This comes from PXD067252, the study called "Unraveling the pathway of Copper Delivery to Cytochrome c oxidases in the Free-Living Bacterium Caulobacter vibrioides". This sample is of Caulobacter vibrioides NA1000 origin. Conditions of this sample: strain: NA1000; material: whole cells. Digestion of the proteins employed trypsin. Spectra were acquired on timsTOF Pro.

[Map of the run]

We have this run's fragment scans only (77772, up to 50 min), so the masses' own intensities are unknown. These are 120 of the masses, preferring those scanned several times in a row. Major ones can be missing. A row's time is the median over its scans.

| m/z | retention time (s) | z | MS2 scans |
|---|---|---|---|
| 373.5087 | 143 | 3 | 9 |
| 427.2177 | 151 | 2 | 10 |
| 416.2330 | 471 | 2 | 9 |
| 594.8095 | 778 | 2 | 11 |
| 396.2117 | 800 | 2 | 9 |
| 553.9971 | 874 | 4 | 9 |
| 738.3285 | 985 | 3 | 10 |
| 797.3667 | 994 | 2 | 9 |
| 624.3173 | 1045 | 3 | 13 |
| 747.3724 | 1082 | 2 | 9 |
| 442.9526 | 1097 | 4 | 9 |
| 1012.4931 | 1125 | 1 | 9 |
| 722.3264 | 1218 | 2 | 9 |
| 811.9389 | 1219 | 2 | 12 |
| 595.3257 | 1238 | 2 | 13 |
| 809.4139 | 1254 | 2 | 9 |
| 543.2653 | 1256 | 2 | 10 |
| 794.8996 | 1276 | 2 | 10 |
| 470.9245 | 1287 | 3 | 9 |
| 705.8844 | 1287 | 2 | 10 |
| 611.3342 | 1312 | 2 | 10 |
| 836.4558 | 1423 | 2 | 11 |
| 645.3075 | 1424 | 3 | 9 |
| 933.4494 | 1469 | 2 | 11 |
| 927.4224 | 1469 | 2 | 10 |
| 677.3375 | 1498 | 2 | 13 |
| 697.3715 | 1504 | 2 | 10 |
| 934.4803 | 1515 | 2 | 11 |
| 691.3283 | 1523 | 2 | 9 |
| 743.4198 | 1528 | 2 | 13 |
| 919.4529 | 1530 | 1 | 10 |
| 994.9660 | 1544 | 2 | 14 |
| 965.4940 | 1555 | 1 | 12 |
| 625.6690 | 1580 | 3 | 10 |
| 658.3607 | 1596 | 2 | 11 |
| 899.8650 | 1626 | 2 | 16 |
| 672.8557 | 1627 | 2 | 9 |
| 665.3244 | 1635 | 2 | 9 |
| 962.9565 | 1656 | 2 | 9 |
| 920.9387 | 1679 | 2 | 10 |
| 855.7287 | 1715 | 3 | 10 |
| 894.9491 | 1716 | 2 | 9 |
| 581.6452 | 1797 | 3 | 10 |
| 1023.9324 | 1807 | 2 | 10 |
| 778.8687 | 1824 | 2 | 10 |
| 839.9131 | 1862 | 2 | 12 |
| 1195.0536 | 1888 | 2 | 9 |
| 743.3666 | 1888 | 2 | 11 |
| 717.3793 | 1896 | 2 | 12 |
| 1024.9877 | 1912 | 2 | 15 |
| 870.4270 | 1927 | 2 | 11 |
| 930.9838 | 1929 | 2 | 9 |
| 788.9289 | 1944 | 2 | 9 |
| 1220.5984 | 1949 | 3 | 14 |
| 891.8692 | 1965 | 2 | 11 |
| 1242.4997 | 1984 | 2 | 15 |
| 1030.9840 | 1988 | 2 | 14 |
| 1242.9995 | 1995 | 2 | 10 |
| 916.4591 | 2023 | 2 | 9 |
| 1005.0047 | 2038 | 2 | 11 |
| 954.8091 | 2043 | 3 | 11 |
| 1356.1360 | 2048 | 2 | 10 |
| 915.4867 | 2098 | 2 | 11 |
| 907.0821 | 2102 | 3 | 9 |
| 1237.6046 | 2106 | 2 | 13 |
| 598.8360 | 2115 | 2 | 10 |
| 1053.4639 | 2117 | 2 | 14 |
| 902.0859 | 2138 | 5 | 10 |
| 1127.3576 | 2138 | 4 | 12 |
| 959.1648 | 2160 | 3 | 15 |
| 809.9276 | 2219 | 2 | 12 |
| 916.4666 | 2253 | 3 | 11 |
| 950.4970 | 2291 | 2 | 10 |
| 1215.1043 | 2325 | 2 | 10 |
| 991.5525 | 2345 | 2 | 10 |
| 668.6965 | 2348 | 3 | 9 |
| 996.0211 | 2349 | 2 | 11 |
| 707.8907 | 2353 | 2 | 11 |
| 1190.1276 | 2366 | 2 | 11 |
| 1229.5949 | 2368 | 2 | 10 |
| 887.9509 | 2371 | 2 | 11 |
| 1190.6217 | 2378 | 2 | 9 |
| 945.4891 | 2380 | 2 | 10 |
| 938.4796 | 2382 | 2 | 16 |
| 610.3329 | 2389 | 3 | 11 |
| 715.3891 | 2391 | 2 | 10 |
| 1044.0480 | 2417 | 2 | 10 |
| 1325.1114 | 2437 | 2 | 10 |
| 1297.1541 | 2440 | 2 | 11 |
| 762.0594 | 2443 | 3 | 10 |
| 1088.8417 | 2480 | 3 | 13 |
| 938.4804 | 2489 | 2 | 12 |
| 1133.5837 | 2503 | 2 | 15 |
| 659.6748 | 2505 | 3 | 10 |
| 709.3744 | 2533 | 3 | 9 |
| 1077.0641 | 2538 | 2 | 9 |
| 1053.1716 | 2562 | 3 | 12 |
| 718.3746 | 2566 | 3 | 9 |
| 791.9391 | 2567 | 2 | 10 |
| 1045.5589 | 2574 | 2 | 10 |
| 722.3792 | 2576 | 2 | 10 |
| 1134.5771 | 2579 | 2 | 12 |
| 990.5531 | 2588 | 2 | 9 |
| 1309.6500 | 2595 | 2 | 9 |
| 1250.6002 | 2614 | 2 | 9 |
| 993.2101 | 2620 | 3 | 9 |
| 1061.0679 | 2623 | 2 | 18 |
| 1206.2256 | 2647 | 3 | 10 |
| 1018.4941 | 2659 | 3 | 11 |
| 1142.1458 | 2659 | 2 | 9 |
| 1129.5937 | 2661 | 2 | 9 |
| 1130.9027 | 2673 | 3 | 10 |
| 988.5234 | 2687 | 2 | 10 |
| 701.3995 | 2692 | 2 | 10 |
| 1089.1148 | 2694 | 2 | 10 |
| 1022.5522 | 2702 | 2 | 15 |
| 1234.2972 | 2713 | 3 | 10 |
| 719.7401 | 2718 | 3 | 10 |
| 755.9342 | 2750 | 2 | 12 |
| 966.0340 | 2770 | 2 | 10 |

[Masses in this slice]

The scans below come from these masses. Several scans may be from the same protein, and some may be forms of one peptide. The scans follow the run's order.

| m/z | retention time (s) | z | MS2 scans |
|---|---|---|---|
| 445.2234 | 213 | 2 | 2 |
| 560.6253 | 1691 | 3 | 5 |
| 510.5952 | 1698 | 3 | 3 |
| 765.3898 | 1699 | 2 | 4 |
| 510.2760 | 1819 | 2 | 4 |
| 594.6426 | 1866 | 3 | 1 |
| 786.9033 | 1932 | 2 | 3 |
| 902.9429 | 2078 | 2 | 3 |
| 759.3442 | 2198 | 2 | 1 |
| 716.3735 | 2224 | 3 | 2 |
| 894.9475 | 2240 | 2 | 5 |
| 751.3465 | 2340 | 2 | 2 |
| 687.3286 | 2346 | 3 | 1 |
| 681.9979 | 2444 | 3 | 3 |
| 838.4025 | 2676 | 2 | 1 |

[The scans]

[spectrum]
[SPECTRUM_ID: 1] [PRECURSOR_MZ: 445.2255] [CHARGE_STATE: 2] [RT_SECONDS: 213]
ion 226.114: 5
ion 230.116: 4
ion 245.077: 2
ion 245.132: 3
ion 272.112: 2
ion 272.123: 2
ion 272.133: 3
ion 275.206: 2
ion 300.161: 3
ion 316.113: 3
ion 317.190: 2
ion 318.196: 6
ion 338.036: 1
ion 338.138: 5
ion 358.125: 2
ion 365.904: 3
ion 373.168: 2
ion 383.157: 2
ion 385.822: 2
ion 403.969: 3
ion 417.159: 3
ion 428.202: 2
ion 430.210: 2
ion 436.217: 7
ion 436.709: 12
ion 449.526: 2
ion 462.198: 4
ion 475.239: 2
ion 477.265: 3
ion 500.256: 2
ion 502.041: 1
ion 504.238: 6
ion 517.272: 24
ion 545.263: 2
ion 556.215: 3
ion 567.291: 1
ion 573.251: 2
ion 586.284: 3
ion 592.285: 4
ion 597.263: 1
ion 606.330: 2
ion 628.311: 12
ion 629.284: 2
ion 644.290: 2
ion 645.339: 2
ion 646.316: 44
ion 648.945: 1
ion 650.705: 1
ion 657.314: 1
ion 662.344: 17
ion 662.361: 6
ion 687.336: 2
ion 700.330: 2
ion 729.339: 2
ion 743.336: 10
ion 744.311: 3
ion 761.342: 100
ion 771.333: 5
Putative peptide: KDEAEAAR
Confidence: very strong, 99%
Protein: Serine--tRNA ligase (serS, B8GX53)
Fragment annotation: y3 (317.190) | y5 (517.272) | y6 (646.316) | y7 (761.342) | b3 (373.168) | b5 (573.251) | b6 (644.290) | y6-H2O (628.311) | y6-NH3 (629.284) | y7-H2O (743.336) | y7-NH3 (744.311) | p-H2O²⁺ (436.217) | p-NH3²⁺ (436.709) | int DE (245.077) | int AEA (272.123) | int DEA (316.113)

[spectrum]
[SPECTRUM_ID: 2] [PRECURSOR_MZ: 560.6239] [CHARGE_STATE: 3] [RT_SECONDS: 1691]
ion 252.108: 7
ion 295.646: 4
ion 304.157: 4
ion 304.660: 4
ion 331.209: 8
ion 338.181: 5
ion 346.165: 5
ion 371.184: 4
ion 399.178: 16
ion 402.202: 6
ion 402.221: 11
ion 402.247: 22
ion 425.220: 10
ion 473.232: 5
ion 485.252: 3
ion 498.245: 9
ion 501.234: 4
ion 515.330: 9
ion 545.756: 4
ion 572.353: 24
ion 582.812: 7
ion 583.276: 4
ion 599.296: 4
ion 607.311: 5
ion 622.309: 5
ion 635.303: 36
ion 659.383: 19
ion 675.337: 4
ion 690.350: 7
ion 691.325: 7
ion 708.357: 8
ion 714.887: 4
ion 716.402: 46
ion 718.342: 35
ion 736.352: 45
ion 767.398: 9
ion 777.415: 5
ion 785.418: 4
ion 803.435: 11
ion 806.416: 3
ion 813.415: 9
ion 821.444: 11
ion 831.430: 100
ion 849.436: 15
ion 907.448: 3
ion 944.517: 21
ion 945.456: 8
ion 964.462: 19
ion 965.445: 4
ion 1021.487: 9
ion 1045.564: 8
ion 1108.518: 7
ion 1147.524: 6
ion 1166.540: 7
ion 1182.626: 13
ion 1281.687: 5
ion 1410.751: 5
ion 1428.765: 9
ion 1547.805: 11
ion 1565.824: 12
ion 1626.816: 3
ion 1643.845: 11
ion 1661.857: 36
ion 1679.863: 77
Putative peptide: GGHFVHTLN(+0.98)GSGLAVGR
Confidence: very strong, 99%
Protein: Serine--tRNA ligase (serS, B8GX53)
Fragment annotation: y3 (331.209) | y4 (402.247) | y5 (515.330) | y6 (572.353) | y7 (659.383) | y8 (716.402) | y9 (831.430) | y10 (944.517) | y11 (1045.564) | y12 (1182.626) | y13 (1281.687) | y14 (1428.765) | y14²⁺ (714.887) | y15 (1565.824) | b3 (252.108) | b4 (399.178) | b5 (498.245) | b6 (635.303) | b7 (736.352) | b8 (849.436) | b8²⁺ (425.220) | b9 (964.462) | b10 (1021.487) | b11 (1108.518) | b12²⁺ (583.276) | b14²⁺ (675.337) | y9-H2O (813.415) | y12-H2O²⁺ (582.812) | y14-H2O (1410.751) | y15-H2O (1547.805) | b7-H2O (718.342) | b11-H2O²⁺ (545.756) | b12-H2O (1147.524) | a4 (371.184) | a6 (607.311) | a7 (708.357) | a8 (821.444) | p (1679.863) | int VHT (338.181) | int FVHT (485.252)

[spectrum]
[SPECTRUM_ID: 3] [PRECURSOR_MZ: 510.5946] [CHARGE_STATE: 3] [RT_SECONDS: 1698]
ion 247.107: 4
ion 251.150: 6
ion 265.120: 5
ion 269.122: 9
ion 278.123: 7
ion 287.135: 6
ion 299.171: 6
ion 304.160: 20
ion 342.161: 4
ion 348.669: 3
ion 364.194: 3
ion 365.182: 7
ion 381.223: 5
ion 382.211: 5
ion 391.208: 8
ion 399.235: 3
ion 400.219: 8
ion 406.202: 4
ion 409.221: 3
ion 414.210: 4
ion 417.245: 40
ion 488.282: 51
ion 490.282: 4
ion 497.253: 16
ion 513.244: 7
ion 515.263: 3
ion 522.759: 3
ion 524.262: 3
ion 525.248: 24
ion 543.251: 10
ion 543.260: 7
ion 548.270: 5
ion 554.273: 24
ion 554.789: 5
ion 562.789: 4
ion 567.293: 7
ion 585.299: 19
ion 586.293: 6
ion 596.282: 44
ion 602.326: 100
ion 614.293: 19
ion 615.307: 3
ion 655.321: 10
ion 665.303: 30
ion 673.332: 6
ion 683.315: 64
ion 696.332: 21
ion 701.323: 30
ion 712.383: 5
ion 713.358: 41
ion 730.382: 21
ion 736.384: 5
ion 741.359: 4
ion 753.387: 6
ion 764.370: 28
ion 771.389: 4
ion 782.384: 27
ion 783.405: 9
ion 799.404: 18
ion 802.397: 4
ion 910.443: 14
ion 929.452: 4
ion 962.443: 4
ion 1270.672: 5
Putative peptide: EYIHASVQNALER
Confidence: very strong, 99%
Protein: Serine--tRNA ligase (serS, B8GX53)
Fragment annotation: y2 (304.160) | y3 (417.245) | y4 (488.282) | y5 (602.326) | y6 (730.382) | y10²⁺ (562.789) | b3 (406.202) | b4 (543.260) | b5 (614.293) | b6 (701.323) | y2-NH3 (287.135) | y3-H2O (399.235) | y3-NH3 (400.219) | y5-NH3 (585.299) | y6-H2O (712.383) | y6-NH3 (713.358) | y10-NH3²⁺ (554.273) | b4-H2O (525.248) | b5-H2O (596.282) | b6-H2O (683.315) | b6-H2O²⁺ (342.161) | b7-H2O (782.384) | b8-H2O (910.443) | b9-NH3²⁺ (513.244) | b10-H2O²⁺ (548.270) | a2 (265.120) | a4 (515.263) | a6 (673.332) | int IH (251.150) | int NAL (299.171) | int IHAS (409.221) | int YIH (414.210)

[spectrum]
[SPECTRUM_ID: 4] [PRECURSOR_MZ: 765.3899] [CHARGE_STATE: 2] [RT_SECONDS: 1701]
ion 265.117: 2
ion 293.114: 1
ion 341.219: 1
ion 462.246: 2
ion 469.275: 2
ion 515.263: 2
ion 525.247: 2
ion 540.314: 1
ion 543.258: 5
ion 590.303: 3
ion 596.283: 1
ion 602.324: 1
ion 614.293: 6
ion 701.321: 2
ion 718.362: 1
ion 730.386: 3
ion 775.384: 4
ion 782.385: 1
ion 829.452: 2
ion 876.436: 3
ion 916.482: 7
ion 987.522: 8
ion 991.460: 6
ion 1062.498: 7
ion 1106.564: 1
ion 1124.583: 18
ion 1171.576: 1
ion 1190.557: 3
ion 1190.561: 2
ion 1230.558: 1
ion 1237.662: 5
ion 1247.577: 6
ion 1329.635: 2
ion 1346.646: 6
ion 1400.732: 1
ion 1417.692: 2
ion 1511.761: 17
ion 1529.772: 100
The same neutral mass as scan 3, in a different charge state and at about the same time. Recurring here: scan 3's b4, b5, b6, y5 and y6.
Putative peptide: EYIHASVQNALER
Confidence: very strong, 99%
Protein: Serine--tRNA ligase (serS, B8GX53)
Fragment annotation: y5 (602.324) | y6 (730.386) | y7 (829.452) | y8 (916.482) | y9 (987.522) | y10 (1124.583) | y11 (1237.662) | y12 (1400.732) | b2 (293.114) | b4 (543.258) | b5 (614.293) | b6 (701.321) | y10-H2O (1106.564) | b4-H2O (525.247) | b5-H2O (596.283) | b7-H2O (782.385) | a2 (265.117) | a4 (515.263) | p (1529.772)
Likely also present: LAVGQADTGQGATWR, 2+, precursor 765.89. Ions: b4 (341.219) | y3 (462.246) | b5 (469.275) | b6 (540.314) | y5 (590.303) | y6 (718.362) | y7 (775.384) | y8 (876.436) | y9 (991.460) | y10 (1062.498) | y11 (1190.557) | y12 (1247.577) | y13 (1346.646)

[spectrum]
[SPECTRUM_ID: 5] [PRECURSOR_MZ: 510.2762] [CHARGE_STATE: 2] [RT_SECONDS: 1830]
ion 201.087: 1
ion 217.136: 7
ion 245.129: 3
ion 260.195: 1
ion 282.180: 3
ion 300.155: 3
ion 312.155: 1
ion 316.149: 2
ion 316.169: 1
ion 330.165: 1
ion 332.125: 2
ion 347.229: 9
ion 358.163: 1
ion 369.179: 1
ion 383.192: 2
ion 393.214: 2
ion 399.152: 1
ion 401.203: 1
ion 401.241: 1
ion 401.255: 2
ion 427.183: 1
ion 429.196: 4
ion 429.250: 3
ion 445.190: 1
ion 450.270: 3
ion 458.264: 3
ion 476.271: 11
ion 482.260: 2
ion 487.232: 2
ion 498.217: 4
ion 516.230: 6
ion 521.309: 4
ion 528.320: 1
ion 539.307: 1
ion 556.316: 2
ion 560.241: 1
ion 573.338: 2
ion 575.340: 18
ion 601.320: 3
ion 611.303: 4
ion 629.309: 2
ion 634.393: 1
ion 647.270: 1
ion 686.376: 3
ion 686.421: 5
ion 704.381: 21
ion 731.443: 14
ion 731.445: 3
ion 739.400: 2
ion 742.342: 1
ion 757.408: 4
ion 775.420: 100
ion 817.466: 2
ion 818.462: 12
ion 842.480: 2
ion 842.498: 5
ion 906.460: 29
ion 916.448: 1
Putative peptide: LMAEVESLK
Confidence: very strong, 99%
Protein: Serine--tRNA ligase (serS, B8GX53)
Fragment annotation: y2 (260.195) | y3 (347.229) | y4 (476.271) | y5 (575.340) | y6 (704.381) | y7 (775.420) | y8 (906.460) | b2 (245.129) | b3 (316.169) | y4-H2O (458.264) | y6-H2O (686.376) | y7-H2O (757.408) | b7-H2O (742.342) | a2 (217.136) | int AE (201.087) | int AEV (300.155) | int ESL-H2O (312.155) | int VES (316.149) | int ESL (330.165) | int MAE (332.125) | int EVE (358.163) | int AEVE (429.196) | int EVES (445.190)

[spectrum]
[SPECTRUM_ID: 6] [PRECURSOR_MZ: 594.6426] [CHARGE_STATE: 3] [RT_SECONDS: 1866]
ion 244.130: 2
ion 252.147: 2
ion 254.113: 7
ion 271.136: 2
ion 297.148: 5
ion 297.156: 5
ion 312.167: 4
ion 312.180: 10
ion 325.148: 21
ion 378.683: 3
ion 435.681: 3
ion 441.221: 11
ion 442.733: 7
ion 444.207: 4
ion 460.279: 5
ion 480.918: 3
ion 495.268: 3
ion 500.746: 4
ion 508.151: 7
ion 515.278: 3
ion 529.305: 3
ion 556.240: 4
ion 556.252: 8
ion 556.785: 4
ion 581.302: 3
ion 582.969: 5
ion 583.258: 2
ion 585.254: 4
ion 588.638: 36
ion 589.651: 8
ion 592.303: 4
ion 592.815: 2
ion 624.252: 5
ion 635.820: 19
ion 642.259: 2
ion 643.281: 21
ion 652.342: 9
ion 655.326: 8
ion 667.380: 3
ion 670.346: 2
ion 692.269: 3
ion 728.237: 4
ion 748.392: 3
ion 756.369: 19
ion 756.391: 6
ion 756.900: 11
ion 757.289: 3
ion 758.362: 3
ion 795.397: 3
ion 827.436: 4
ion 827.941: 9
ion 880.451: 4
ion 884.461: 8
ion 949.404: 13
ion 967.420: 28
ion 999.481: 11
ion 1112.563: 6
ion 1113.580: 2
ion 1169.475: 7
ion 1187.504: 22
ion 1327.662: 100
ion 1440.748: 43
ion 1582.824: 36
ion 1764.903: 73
Putative peptide: QAAAIGSALDKLSDEHR
Confidence: very strong, 99%
Protein: Serine--tRNA ligase (serS, B8GX53)
Fragment annotation: y2 (312.180) | y3 (441.221) | y4 (556.252) | y5 (643.281) | y6 (756.369) | y6²⁺ (378.683) | y7 (884.461) | y7²⁺ (442.733) | y8 (999.481) | y9 (1112.563) | y9²⁺ (556.785) | y10²⁺ (592.303) | y11²⁺ (635.820) | y12 (1327.662) | y13 (1440.748) | y14²⁺ (756.391) | y15 (1582.824) | y16²⁺ (827.436) | b3 (271.136) | b8 (670.346) | y12-H2O²⁺ (655.326) | b3-NH3 (254.113) | b4-NH3 (325.148) | b7-H2O (581.302) | b8-H2O (652.342) | b10-H2O (880.451) | b16-H2O²⁺ (795.397) | p-H2O³⁺ (588.638) | int DK (244.130) | y16²⁺ isotope (827.941)

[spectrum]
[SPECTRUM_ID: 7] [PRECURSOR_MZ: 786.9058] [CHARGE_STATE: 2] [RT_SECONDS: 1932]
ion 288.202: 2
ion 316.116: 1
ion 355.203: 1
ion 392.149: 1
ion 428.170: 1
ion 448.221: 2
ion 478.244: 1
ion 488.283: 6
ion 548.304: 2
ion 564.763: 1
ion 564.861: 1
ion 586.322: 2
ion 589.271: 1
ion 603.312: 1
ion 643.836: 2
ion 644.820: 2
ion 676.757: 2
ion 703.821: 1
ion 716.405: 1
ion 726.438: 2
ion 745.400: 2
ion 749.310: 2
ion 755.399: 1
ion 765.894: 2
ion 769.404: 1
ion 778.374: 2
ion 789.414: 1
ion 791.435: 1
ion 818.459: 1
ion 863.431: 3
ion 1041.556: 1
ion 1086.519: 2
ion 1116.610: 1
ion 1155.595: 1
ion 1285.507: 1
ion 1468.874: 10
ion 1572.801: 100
Putative peptide: SGAADEAVRLDAELR
Confidence: strong, 90%
Protein: Serine--tRNA ligase (serS, B8GX53)
Fragment annotation: y2 (288.202) | y4 (488.283) | y5 (603.312) | y6 (716.405) | y10²⁺ (586.322) | y11²⁺ (643.836) | p-NH3²⁺ (778.374) | p (1572.801)

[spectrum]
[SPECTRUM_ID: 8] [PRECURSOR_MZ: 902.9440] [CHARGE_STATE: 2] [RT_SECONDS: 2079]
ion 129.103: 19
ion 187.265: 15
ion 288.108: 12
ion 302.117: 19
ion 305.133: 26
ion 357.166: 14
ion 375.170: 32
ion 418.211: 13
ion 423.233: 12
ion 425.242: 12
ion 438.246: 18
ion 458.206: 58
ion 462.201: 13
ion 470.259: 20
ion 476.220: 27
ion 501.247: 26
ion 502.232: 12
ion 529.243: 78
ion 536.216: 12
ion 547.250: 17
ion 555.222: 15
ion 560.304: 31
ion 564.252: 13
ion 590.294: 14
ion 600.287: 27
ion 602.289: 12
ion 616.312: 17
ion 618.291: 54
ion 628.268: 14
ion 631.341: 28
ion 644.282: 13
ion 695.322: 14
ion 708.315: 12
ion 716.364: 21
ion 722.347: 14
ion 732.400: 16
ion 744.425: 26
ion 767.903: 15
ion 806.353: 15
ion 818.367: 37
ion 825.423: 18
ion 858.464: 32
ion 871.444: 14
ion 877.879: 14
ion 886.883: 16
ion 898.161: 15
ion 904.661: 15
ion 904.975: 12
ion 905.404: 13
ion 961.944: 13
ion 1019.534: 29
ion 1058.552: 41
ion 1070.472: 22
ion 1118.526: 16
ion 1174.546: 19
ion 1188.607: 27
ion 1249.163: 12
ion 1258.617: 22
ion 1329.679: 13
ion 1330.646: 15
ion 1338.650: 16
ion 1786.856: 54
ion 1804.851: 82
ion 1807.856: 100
Putative peptide: GVM(+15.99)ATAAEAENLADGQLK
Confidence: very strong, 99%
Protein: Serine--tRNA ligase (serS, B8GX53)
Fragment annotation: y5 (560.304) | y6 (631.341) | y7 (744.425) | y8 (858.464) | y10 (1058.552) | y12 (1258.617) | y13 (1329.679) | b4 (375.170) | b5 (476.220) | b6 (547.250) | b7 (618.291) | b9 (818.367) | b12 (1174.546) | b5-H2O (458.206) | b6-H2O (529.243) | b7-H2O (600.287) | a2 (129.103) | a7 (590.294)

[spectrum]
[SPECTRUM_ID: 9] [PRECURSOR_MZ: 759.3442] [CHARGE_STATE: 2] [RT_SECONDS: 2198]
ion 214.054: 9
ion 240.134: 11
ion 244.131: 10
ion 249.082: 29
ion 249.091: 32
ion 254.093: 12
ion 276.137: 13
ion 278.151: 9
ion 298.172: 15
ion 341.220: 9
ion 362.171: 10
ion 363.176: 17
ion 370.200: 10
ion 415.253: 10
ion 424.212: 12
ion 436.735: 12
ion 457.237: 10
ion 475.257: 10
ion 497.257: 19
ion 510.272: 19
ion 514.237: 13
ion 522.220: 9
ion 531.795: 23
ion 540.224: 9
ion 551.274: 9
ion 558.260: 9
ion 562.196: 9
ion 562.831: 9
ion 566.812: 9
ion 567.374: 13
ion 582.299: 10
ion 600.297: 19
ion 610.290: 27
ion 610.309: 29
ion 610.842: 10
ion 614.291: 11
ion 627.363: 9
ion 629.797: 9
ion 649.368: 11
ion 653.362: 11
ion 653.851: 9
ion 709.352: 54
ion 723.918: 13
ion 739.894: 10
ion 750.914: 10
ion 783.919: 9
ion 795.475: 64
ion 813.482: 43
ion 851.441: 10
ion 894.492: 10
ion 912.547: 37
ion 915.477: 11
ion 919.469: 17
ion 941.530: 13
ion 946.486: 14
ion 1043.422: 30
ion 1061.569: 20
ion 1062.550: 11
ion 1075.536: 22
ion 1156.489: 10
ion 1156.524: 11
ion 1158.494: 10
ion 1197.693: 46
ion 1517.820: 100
Putative peptide: TM(+15.99)LLC(+57.02)TGDMGFGAK
Confidence: strong, 90%
Protein: Serine--tRNA ligase (serS, B8GX53)
Fragment annotation: y6 (610.309) | y10 (1043.422) | y10²⁺ (522.220) | y11 (1156.524) | b2 (249.091) | b3 (362.171) | b4 (475.257)

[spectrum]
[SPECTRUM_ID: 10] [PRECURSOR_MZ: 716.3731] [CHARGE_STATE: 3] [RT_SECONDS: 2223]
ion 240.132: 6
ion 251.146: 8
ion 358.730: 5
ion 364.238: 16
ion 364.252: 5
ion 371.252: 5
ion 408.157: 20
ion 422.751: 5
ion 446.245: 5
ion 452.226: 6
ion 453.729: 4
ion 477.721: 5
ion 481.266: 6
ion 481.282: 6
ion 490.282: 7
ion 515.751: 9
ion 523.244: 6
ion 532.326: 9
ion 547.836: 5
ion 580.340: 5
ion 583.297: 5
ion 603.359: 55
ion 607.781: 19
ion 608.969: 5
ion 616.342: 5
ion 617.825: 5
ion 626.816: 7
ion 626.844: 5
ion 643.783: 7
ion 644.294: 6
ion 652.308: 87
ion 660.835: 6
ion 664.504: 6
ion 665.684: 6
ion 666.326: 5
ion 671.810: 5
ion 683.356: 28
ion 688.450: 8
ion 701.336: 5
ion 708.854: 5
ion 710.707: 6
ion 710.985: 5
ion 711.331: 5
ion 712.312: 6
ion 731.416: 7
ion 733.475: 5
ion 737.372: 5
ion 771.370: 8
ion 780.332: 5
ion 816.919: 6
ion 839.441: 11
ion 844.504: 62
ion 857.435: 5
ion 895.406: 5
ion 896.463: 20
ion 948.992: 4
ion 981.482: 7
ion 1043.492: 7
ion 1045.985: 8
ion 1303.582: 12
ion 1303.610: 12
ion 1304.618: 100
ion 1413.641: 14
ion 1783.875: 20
Putative peptide: IHIPAALQPYM(+15.99)GGVTHIGGQA
Confidence: very strong, 99%
Protein: Serine--tRNA ligase (serS, B8GX53)
Fragment annotation: y7 (683.356) | y9 (839.441) | y10 (896.463) | y11 (1043.492) | y13 (1303.610) | y13²⁺ (652.308) | y18 (1783.875) | y19²⁺ (948.992) | b2 (251.146) | b3 (364.238) | b5 (532.326) | b6 (603.359) | b7²⁺ (358.730) | b8 (844.504) | b8²⁺ (422.751) | y7-NH3 (666.326) | y13-NH3²⁺ (643.783) | y14-H2O (1413.641) | b11-NH3²⁺ (617.825) | p-NH3³⁺ (710.707) | int PYM(+15.99) (408.157)

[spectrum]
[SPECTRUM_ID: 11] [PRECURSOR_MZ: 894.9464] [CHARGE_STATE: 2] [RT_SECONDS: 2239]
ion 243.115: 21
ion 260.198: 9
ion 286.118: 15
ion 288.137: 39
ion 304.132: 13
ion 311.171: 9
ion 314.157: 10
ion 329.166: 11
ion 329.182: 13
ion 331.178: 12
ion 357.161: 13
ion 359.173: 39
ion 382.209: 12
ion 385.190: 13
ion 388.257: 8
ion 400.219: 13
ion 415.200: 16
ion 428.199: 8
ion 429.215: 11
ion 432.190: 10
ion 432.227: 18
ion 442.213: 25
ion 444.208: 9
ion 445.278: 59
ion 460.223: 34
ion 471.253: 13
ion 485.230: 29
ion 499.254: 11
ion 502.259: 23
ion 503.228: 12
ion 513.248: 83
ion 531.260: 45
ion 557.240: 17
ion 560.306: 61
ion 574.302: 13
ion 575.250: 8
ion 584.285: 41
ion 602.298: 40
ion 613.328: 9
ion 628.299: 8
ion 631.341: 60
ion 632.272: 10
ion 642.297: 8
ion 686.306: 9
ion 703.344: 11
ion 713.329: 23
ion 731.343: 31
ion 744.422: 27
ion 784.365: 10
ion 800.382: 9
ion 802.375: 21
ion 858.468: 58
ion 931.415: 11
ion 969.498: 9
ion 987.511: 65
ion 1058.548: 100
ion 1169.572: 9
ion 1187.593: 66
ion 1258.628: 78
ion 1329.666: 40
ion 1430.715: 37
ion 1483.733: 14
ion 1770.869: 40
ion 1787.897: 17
Relative to scan 8, the neutral mass is about 16.00 Da lighter. Recurring here: scan 8's y5, y6, y7, y8, y10, y12 and y13. Shifted by that mass: that scan's b4 to 359.173, b5 to 460.223, b6 to 531.260, b7 to 602.298, b9 to 802.375.
Putative peptide: GVMATAAEAENLADGQLK
Confidence: very strong, 99%
Protein: Serine--tRNA ligase (serS, B8GX53)
Fragment annotation: y2 (260.198) | y3 (388.257) | y4 (445.278) | y5 (560.306) | y6 (631.341) | y7 (744.422) | y8 (858.468) | y9 (987.511) | y10 (1058.548) | y11 (1187.593) | y12 (1258.628) | y13 (1329.666) | y14 (1430.715) | b3 (288.137) | b4 (359.173) | b5 (460.223) | b6 (531.260) | b7 (602.298) | b8 (731.343) | b9 (802.375) | b10 (931.415) | y6-H2O (613.328) | y9-H2O (969.498) | y11-H2O (1169.572) | y15-H2O (1483.733) | b5-H2O (442.213) | b6-H2O (513.248) | b7-H2O (584.285) | b8-H2O (713.329) | b9-H2O (784.365) | a4 (331.178) | a5 (432.227) | a7 (574.302) | a8 (703.344) | int MAT (304.132)

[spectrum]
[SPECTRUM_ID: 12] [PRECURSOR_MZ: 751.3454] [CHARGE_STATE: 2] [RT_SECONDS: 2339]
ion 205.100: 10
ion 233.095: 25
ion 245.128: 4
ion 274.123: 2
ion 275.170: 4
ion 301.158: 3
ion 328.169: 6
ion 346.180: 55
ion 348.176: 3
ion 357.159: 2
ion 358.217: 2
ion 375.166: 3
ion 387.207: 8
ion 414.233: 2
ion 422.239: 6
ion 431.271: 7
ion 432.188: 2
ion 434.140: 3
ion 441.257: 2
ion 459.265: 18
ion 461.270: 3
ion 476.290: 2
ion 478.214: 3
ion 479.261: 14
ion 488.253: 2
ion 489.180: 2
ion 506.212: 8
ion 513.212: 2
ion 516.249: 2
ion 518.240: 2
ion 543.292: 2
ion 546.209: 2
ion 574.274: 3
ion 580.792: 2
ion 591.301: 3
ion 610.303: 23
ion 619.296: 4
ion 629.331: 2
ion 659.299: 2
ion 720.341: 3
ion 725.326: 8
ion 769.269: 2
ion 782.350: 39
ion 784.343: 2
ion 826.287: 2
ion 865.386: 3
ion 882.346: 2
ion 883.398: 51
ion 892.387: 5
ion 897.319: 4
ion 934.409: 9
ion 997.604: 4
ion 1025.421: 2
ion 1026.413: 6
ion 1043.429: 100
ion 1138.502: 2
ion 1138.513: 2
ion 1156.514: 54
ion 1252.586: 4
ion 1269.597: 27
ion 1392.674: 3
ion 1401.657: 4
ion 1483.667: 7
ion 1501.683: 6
Relative to scan 9, this peptide measures about 16.00 Da lighter. Recurring here: scan 9's y6, y10 and y11. Moved by the same mass: scan 9's b2 to 233.095, b3 to 346.180, b4 to 459.265.
Putative peptide: TMLLC(+57.02)TGDMGFGAK
Confidence: very strong, 99%
Protein: Serine--tRNA ligase (serS, B8GX53)
Fragment annotation: y3 (275.170) | y4 (422.239) | y5 (479.261) | y6 (610.303) | y7 (725.326) | y8 (782.350) | y9 (883.398) | y10 (1043.429) | y11 (1156.514) | y12 (1269.597) | b2 (233.095) | b3 (346.180) | b4 (459.265) | b5 (619.296) | b6 (720.341) | b8 (892.387) | y9-H2O (865.386) | y10-H2O (1025.421) | y10-H2O²⁺ (513.212) | y11-H2O (1138.502) | b3-H2O (328.169) | b4-H2O (441.257) | a2 (205.100) | a4 (431.271) | a5 (591.301) | p (1501.683) | int LC(+57.02) (274.123) | int MLL (358.217) | int LLC(+57.02) (387.207) | int LC(+57.02)TG (432.188) | int LLC(+57.02)T (488.253)

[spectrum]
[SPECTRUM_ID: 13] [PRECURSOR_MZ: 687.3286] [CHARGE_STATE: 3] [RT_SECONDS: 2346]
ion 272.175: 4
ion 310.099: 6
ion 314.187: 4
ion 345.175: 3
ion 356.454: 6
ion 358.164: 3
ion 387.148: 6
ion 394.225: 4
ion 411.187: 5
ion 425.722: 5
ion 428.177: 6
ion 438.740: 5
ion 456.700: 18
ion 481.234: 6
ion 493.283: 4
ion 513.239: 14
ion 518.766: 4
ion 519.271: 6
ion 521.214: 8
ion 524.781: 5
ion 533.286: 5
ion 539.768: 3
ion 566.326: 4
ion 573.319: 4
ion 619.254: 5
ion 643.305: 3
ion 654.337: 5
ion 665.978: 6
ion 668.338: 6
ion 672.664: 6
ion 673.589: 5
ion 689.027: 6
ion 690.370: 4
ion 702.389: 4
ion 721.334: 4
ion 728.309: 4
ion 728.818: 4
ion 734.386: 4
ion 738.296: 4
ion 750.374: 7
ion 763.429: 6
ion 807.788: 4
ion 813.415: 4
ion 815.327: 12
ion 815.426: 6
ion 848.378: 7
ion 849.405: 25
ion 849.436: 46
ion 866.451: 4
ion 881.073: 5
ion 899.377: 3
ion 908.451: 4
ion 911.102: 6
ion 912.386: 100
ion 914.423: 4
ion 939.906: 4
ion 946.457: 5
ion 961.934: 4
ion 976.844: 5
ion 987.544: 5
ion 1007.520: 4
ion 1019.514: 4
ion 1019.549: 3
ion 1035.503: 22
Putative peptide: KTYDLEVWLPSQDM(+15.99)YR
Confidence: strong, 90%
Protein: Serine--tRNA ligase (serS, B8GX53)
Fragment annotation: y5 (728.309) | y6 (815.327) | y7 (912.386) | y7²⁺ (456.700) | y8²⁺ (513.239) | b6 (750.374) | b7 (849.436) | b8 (1035.503) | a8 (1007.520) | int DLE (358.164) | int PSQD (428.177)

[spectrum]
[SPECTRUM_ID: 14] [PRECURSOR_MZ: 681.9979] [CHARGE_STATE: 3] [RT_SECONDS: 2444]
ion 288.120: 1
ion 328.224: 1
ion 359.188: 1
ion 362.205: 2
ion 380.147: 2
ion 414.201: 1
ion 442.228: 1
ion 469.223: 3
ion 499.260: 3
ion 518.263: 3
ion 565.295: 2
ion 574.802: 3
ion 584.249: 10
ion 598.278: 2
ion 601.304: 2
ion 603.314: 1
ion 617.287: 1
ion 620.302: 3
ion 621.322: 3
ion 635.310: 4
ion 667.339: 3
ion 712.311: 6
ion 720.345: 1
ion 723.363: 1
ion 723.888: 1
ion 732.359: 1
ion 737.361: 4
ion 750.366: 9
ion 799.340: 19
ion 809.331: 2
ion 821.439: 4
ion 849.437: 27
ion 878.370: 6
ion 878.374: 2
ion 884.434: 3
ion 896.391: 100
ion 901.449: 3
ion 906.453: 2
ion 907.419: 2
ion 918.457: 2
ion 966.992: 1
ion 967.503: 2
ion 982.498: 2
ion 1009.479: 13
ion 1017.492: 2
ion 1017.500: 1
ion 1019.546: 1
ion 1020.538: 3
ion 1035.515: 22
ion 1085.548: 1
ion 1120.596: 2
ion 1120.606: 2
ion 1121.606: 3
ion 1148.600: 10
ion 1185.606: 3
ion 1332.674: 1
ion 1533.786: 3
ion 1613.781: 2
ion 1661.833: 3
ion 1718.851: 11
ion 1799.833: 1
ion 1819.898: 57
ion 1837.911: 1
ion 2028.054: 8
Compared with scan 13, the neutral mass is about 15.99 Da lighter. Shared peaks include that scan's b6, b7 and b8. Shifted by that mass: scan 13's y5 to 712.311, y6 to 799.340, y7 to 896.391.
Putative peptide: KTYDLEVWLPSQDMYR
Confidence: very strong, 99%
Protein: Serine--tRNA ligase (serS, B8GX53)
Fragment annotation: y3 (469.223) | y4 (584.249) | y5 (712.311) | y6 (799.340) | y7 (896.391) | y8 (1009.479) | y9²⁺ (598.278) | b5 (621.322) | b6 (750.366) | b7 (849.437) | b8 (1035.515) | b8²⁺ (518.263) | b9 (1148.600) | b9²⁺ (574.802) | b11 (1332.674) | y7-H2O (878.374) | b5-H2O (603.314) | b6-H2O (732.359) | b8-H2O (1017.500) | a7 (821.439) | a9 (1120.606) | int TYD (380.147) | a9 isotope (1121.606)
Likely also present: LITGESLFTTVFTHHGTGK, 3+, precursor 682.69. Ions: b3 (328.224) | y4 (362.205) | y5 (499.260) | y8 (884.434) | y11 (1185.606) | y15 (1661.833) | y16 (1718.851) | y17 (1819.898)

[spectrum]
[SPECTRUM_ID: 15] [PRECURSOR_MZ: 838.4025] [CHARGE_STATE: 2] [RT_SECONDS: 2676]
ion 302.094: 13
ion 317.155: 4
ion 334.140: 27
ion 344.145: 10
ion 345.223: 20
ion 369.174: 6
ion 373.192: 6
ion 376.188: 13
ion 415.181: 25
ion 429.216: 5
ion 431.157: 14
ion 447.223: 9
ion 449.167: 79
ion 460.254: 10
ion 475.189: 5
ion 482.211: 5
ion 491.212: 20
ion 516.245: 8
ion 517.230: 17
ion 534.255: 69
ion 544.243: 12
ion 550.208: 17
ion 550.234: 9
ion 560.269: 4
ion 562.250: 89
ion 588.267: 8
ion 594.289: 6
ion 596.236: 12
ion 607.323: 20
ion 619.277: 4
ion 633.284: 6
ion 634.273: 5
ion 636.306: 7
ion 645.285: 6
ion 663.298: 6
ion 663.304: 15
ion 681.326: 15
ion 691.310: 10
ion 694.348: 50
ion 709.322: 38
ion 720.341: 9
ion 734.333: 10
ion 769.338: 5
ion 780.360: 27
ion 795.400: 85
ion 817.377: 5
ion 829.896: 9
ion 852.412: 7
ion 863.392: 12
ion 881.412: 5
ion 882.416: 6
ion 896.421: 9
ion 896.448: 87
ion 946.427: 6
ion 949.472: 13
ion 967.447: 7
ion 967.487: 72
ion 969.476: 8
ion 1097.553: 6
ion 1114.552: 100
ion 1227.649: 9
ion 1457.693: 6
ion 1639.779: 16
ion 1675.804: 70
Putative peptide: FADDLFATTSFDLGR
Confidence: very strong, 99%
Protein: Serine--tRNA ligase (serS, B8GX53)
Fragment annotation: y3 (345.223) | y4 (460.254) | y5 (607.323) | y6 (694.348) | y7 (795.400) | y8 (896.448) | y9 (967.487) | y10 (1114.552) | y11 (1227.649) | y13 (1457.693) | b3 (334.140) | b4 (449.167) | b5 (562.250) | b6 (709.322) | b7 (780.360) | b8 (881.412) | y9-H2O (949.472) | y13-H2O²⁺ (720.341) | b4-H2O (431.157) | b5-H2O (544.243) | b6-H2O (691.310) | b8-H2O (863.392) | a5 (534.255) | a6 (681.326) | p-NH3²⁺ (829.896) | p (1675.804) | int DDL (344.145) | int DLF (376.188) | int ADDL (415.181) | int DLFA (447.223) | int DDLF (491.212) | b8 isotope (882.416)

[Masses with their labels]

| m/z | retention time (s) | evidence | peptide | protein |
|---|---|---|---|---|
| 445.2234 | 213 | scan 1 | KDEAEAAR | serS |
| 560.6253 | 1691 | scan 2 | GGHFVHTLN(+0.98)GSGLAVGR | serS |
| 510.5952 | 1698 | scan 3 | EYIHASVQNALER | serS |
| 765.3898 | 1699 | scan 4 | EYIHASVQNALER | serS |
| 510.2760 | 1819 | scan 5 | LMAEVESLK | serS |
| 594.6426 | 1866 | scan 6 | QAAAIGSALDKLSDEHR | serS |
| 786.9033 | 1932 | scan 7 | SGAADEAVRLDAELR | serS |
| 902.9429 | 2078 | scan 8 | GVM(+15.99)ATAAEAENLADGQLK | serS |
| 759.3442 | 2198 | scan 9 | TM(+15.99)LLC(+57.02)TGDMGFGAK | serS |
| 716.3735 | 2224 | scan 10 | IHIPAALQPYM(+15.99)GGVTHIGGQA | serS |
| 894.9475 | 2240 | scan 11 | GVMATAAEAENLADGQLK | serS |
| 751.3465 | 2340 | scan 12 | TMLLC(+57.02)TGDMGFGAK | serS |
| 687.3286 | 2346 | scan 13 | KTYDLEVWLPSQDM(+15.99)YR | serS |
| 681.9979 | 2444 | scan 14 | KTYDLEVWLPSQDMYR | serS |
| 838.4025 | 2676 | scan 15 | FADDLFATTSFDLGR | serS |

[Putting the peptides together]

- Scans 1, 2, 3, 4, 5, 6, 7, 8, 9, 10, 11, 12, 13, 14 and 15: 11 peptides of Serine--tRNA ligase (serS, B8GX53). These scans cover residues 24-38, 65-99, 219-233, 241-257, 267-279, 374-403, 430-446 and 462-482 of its 482 residues.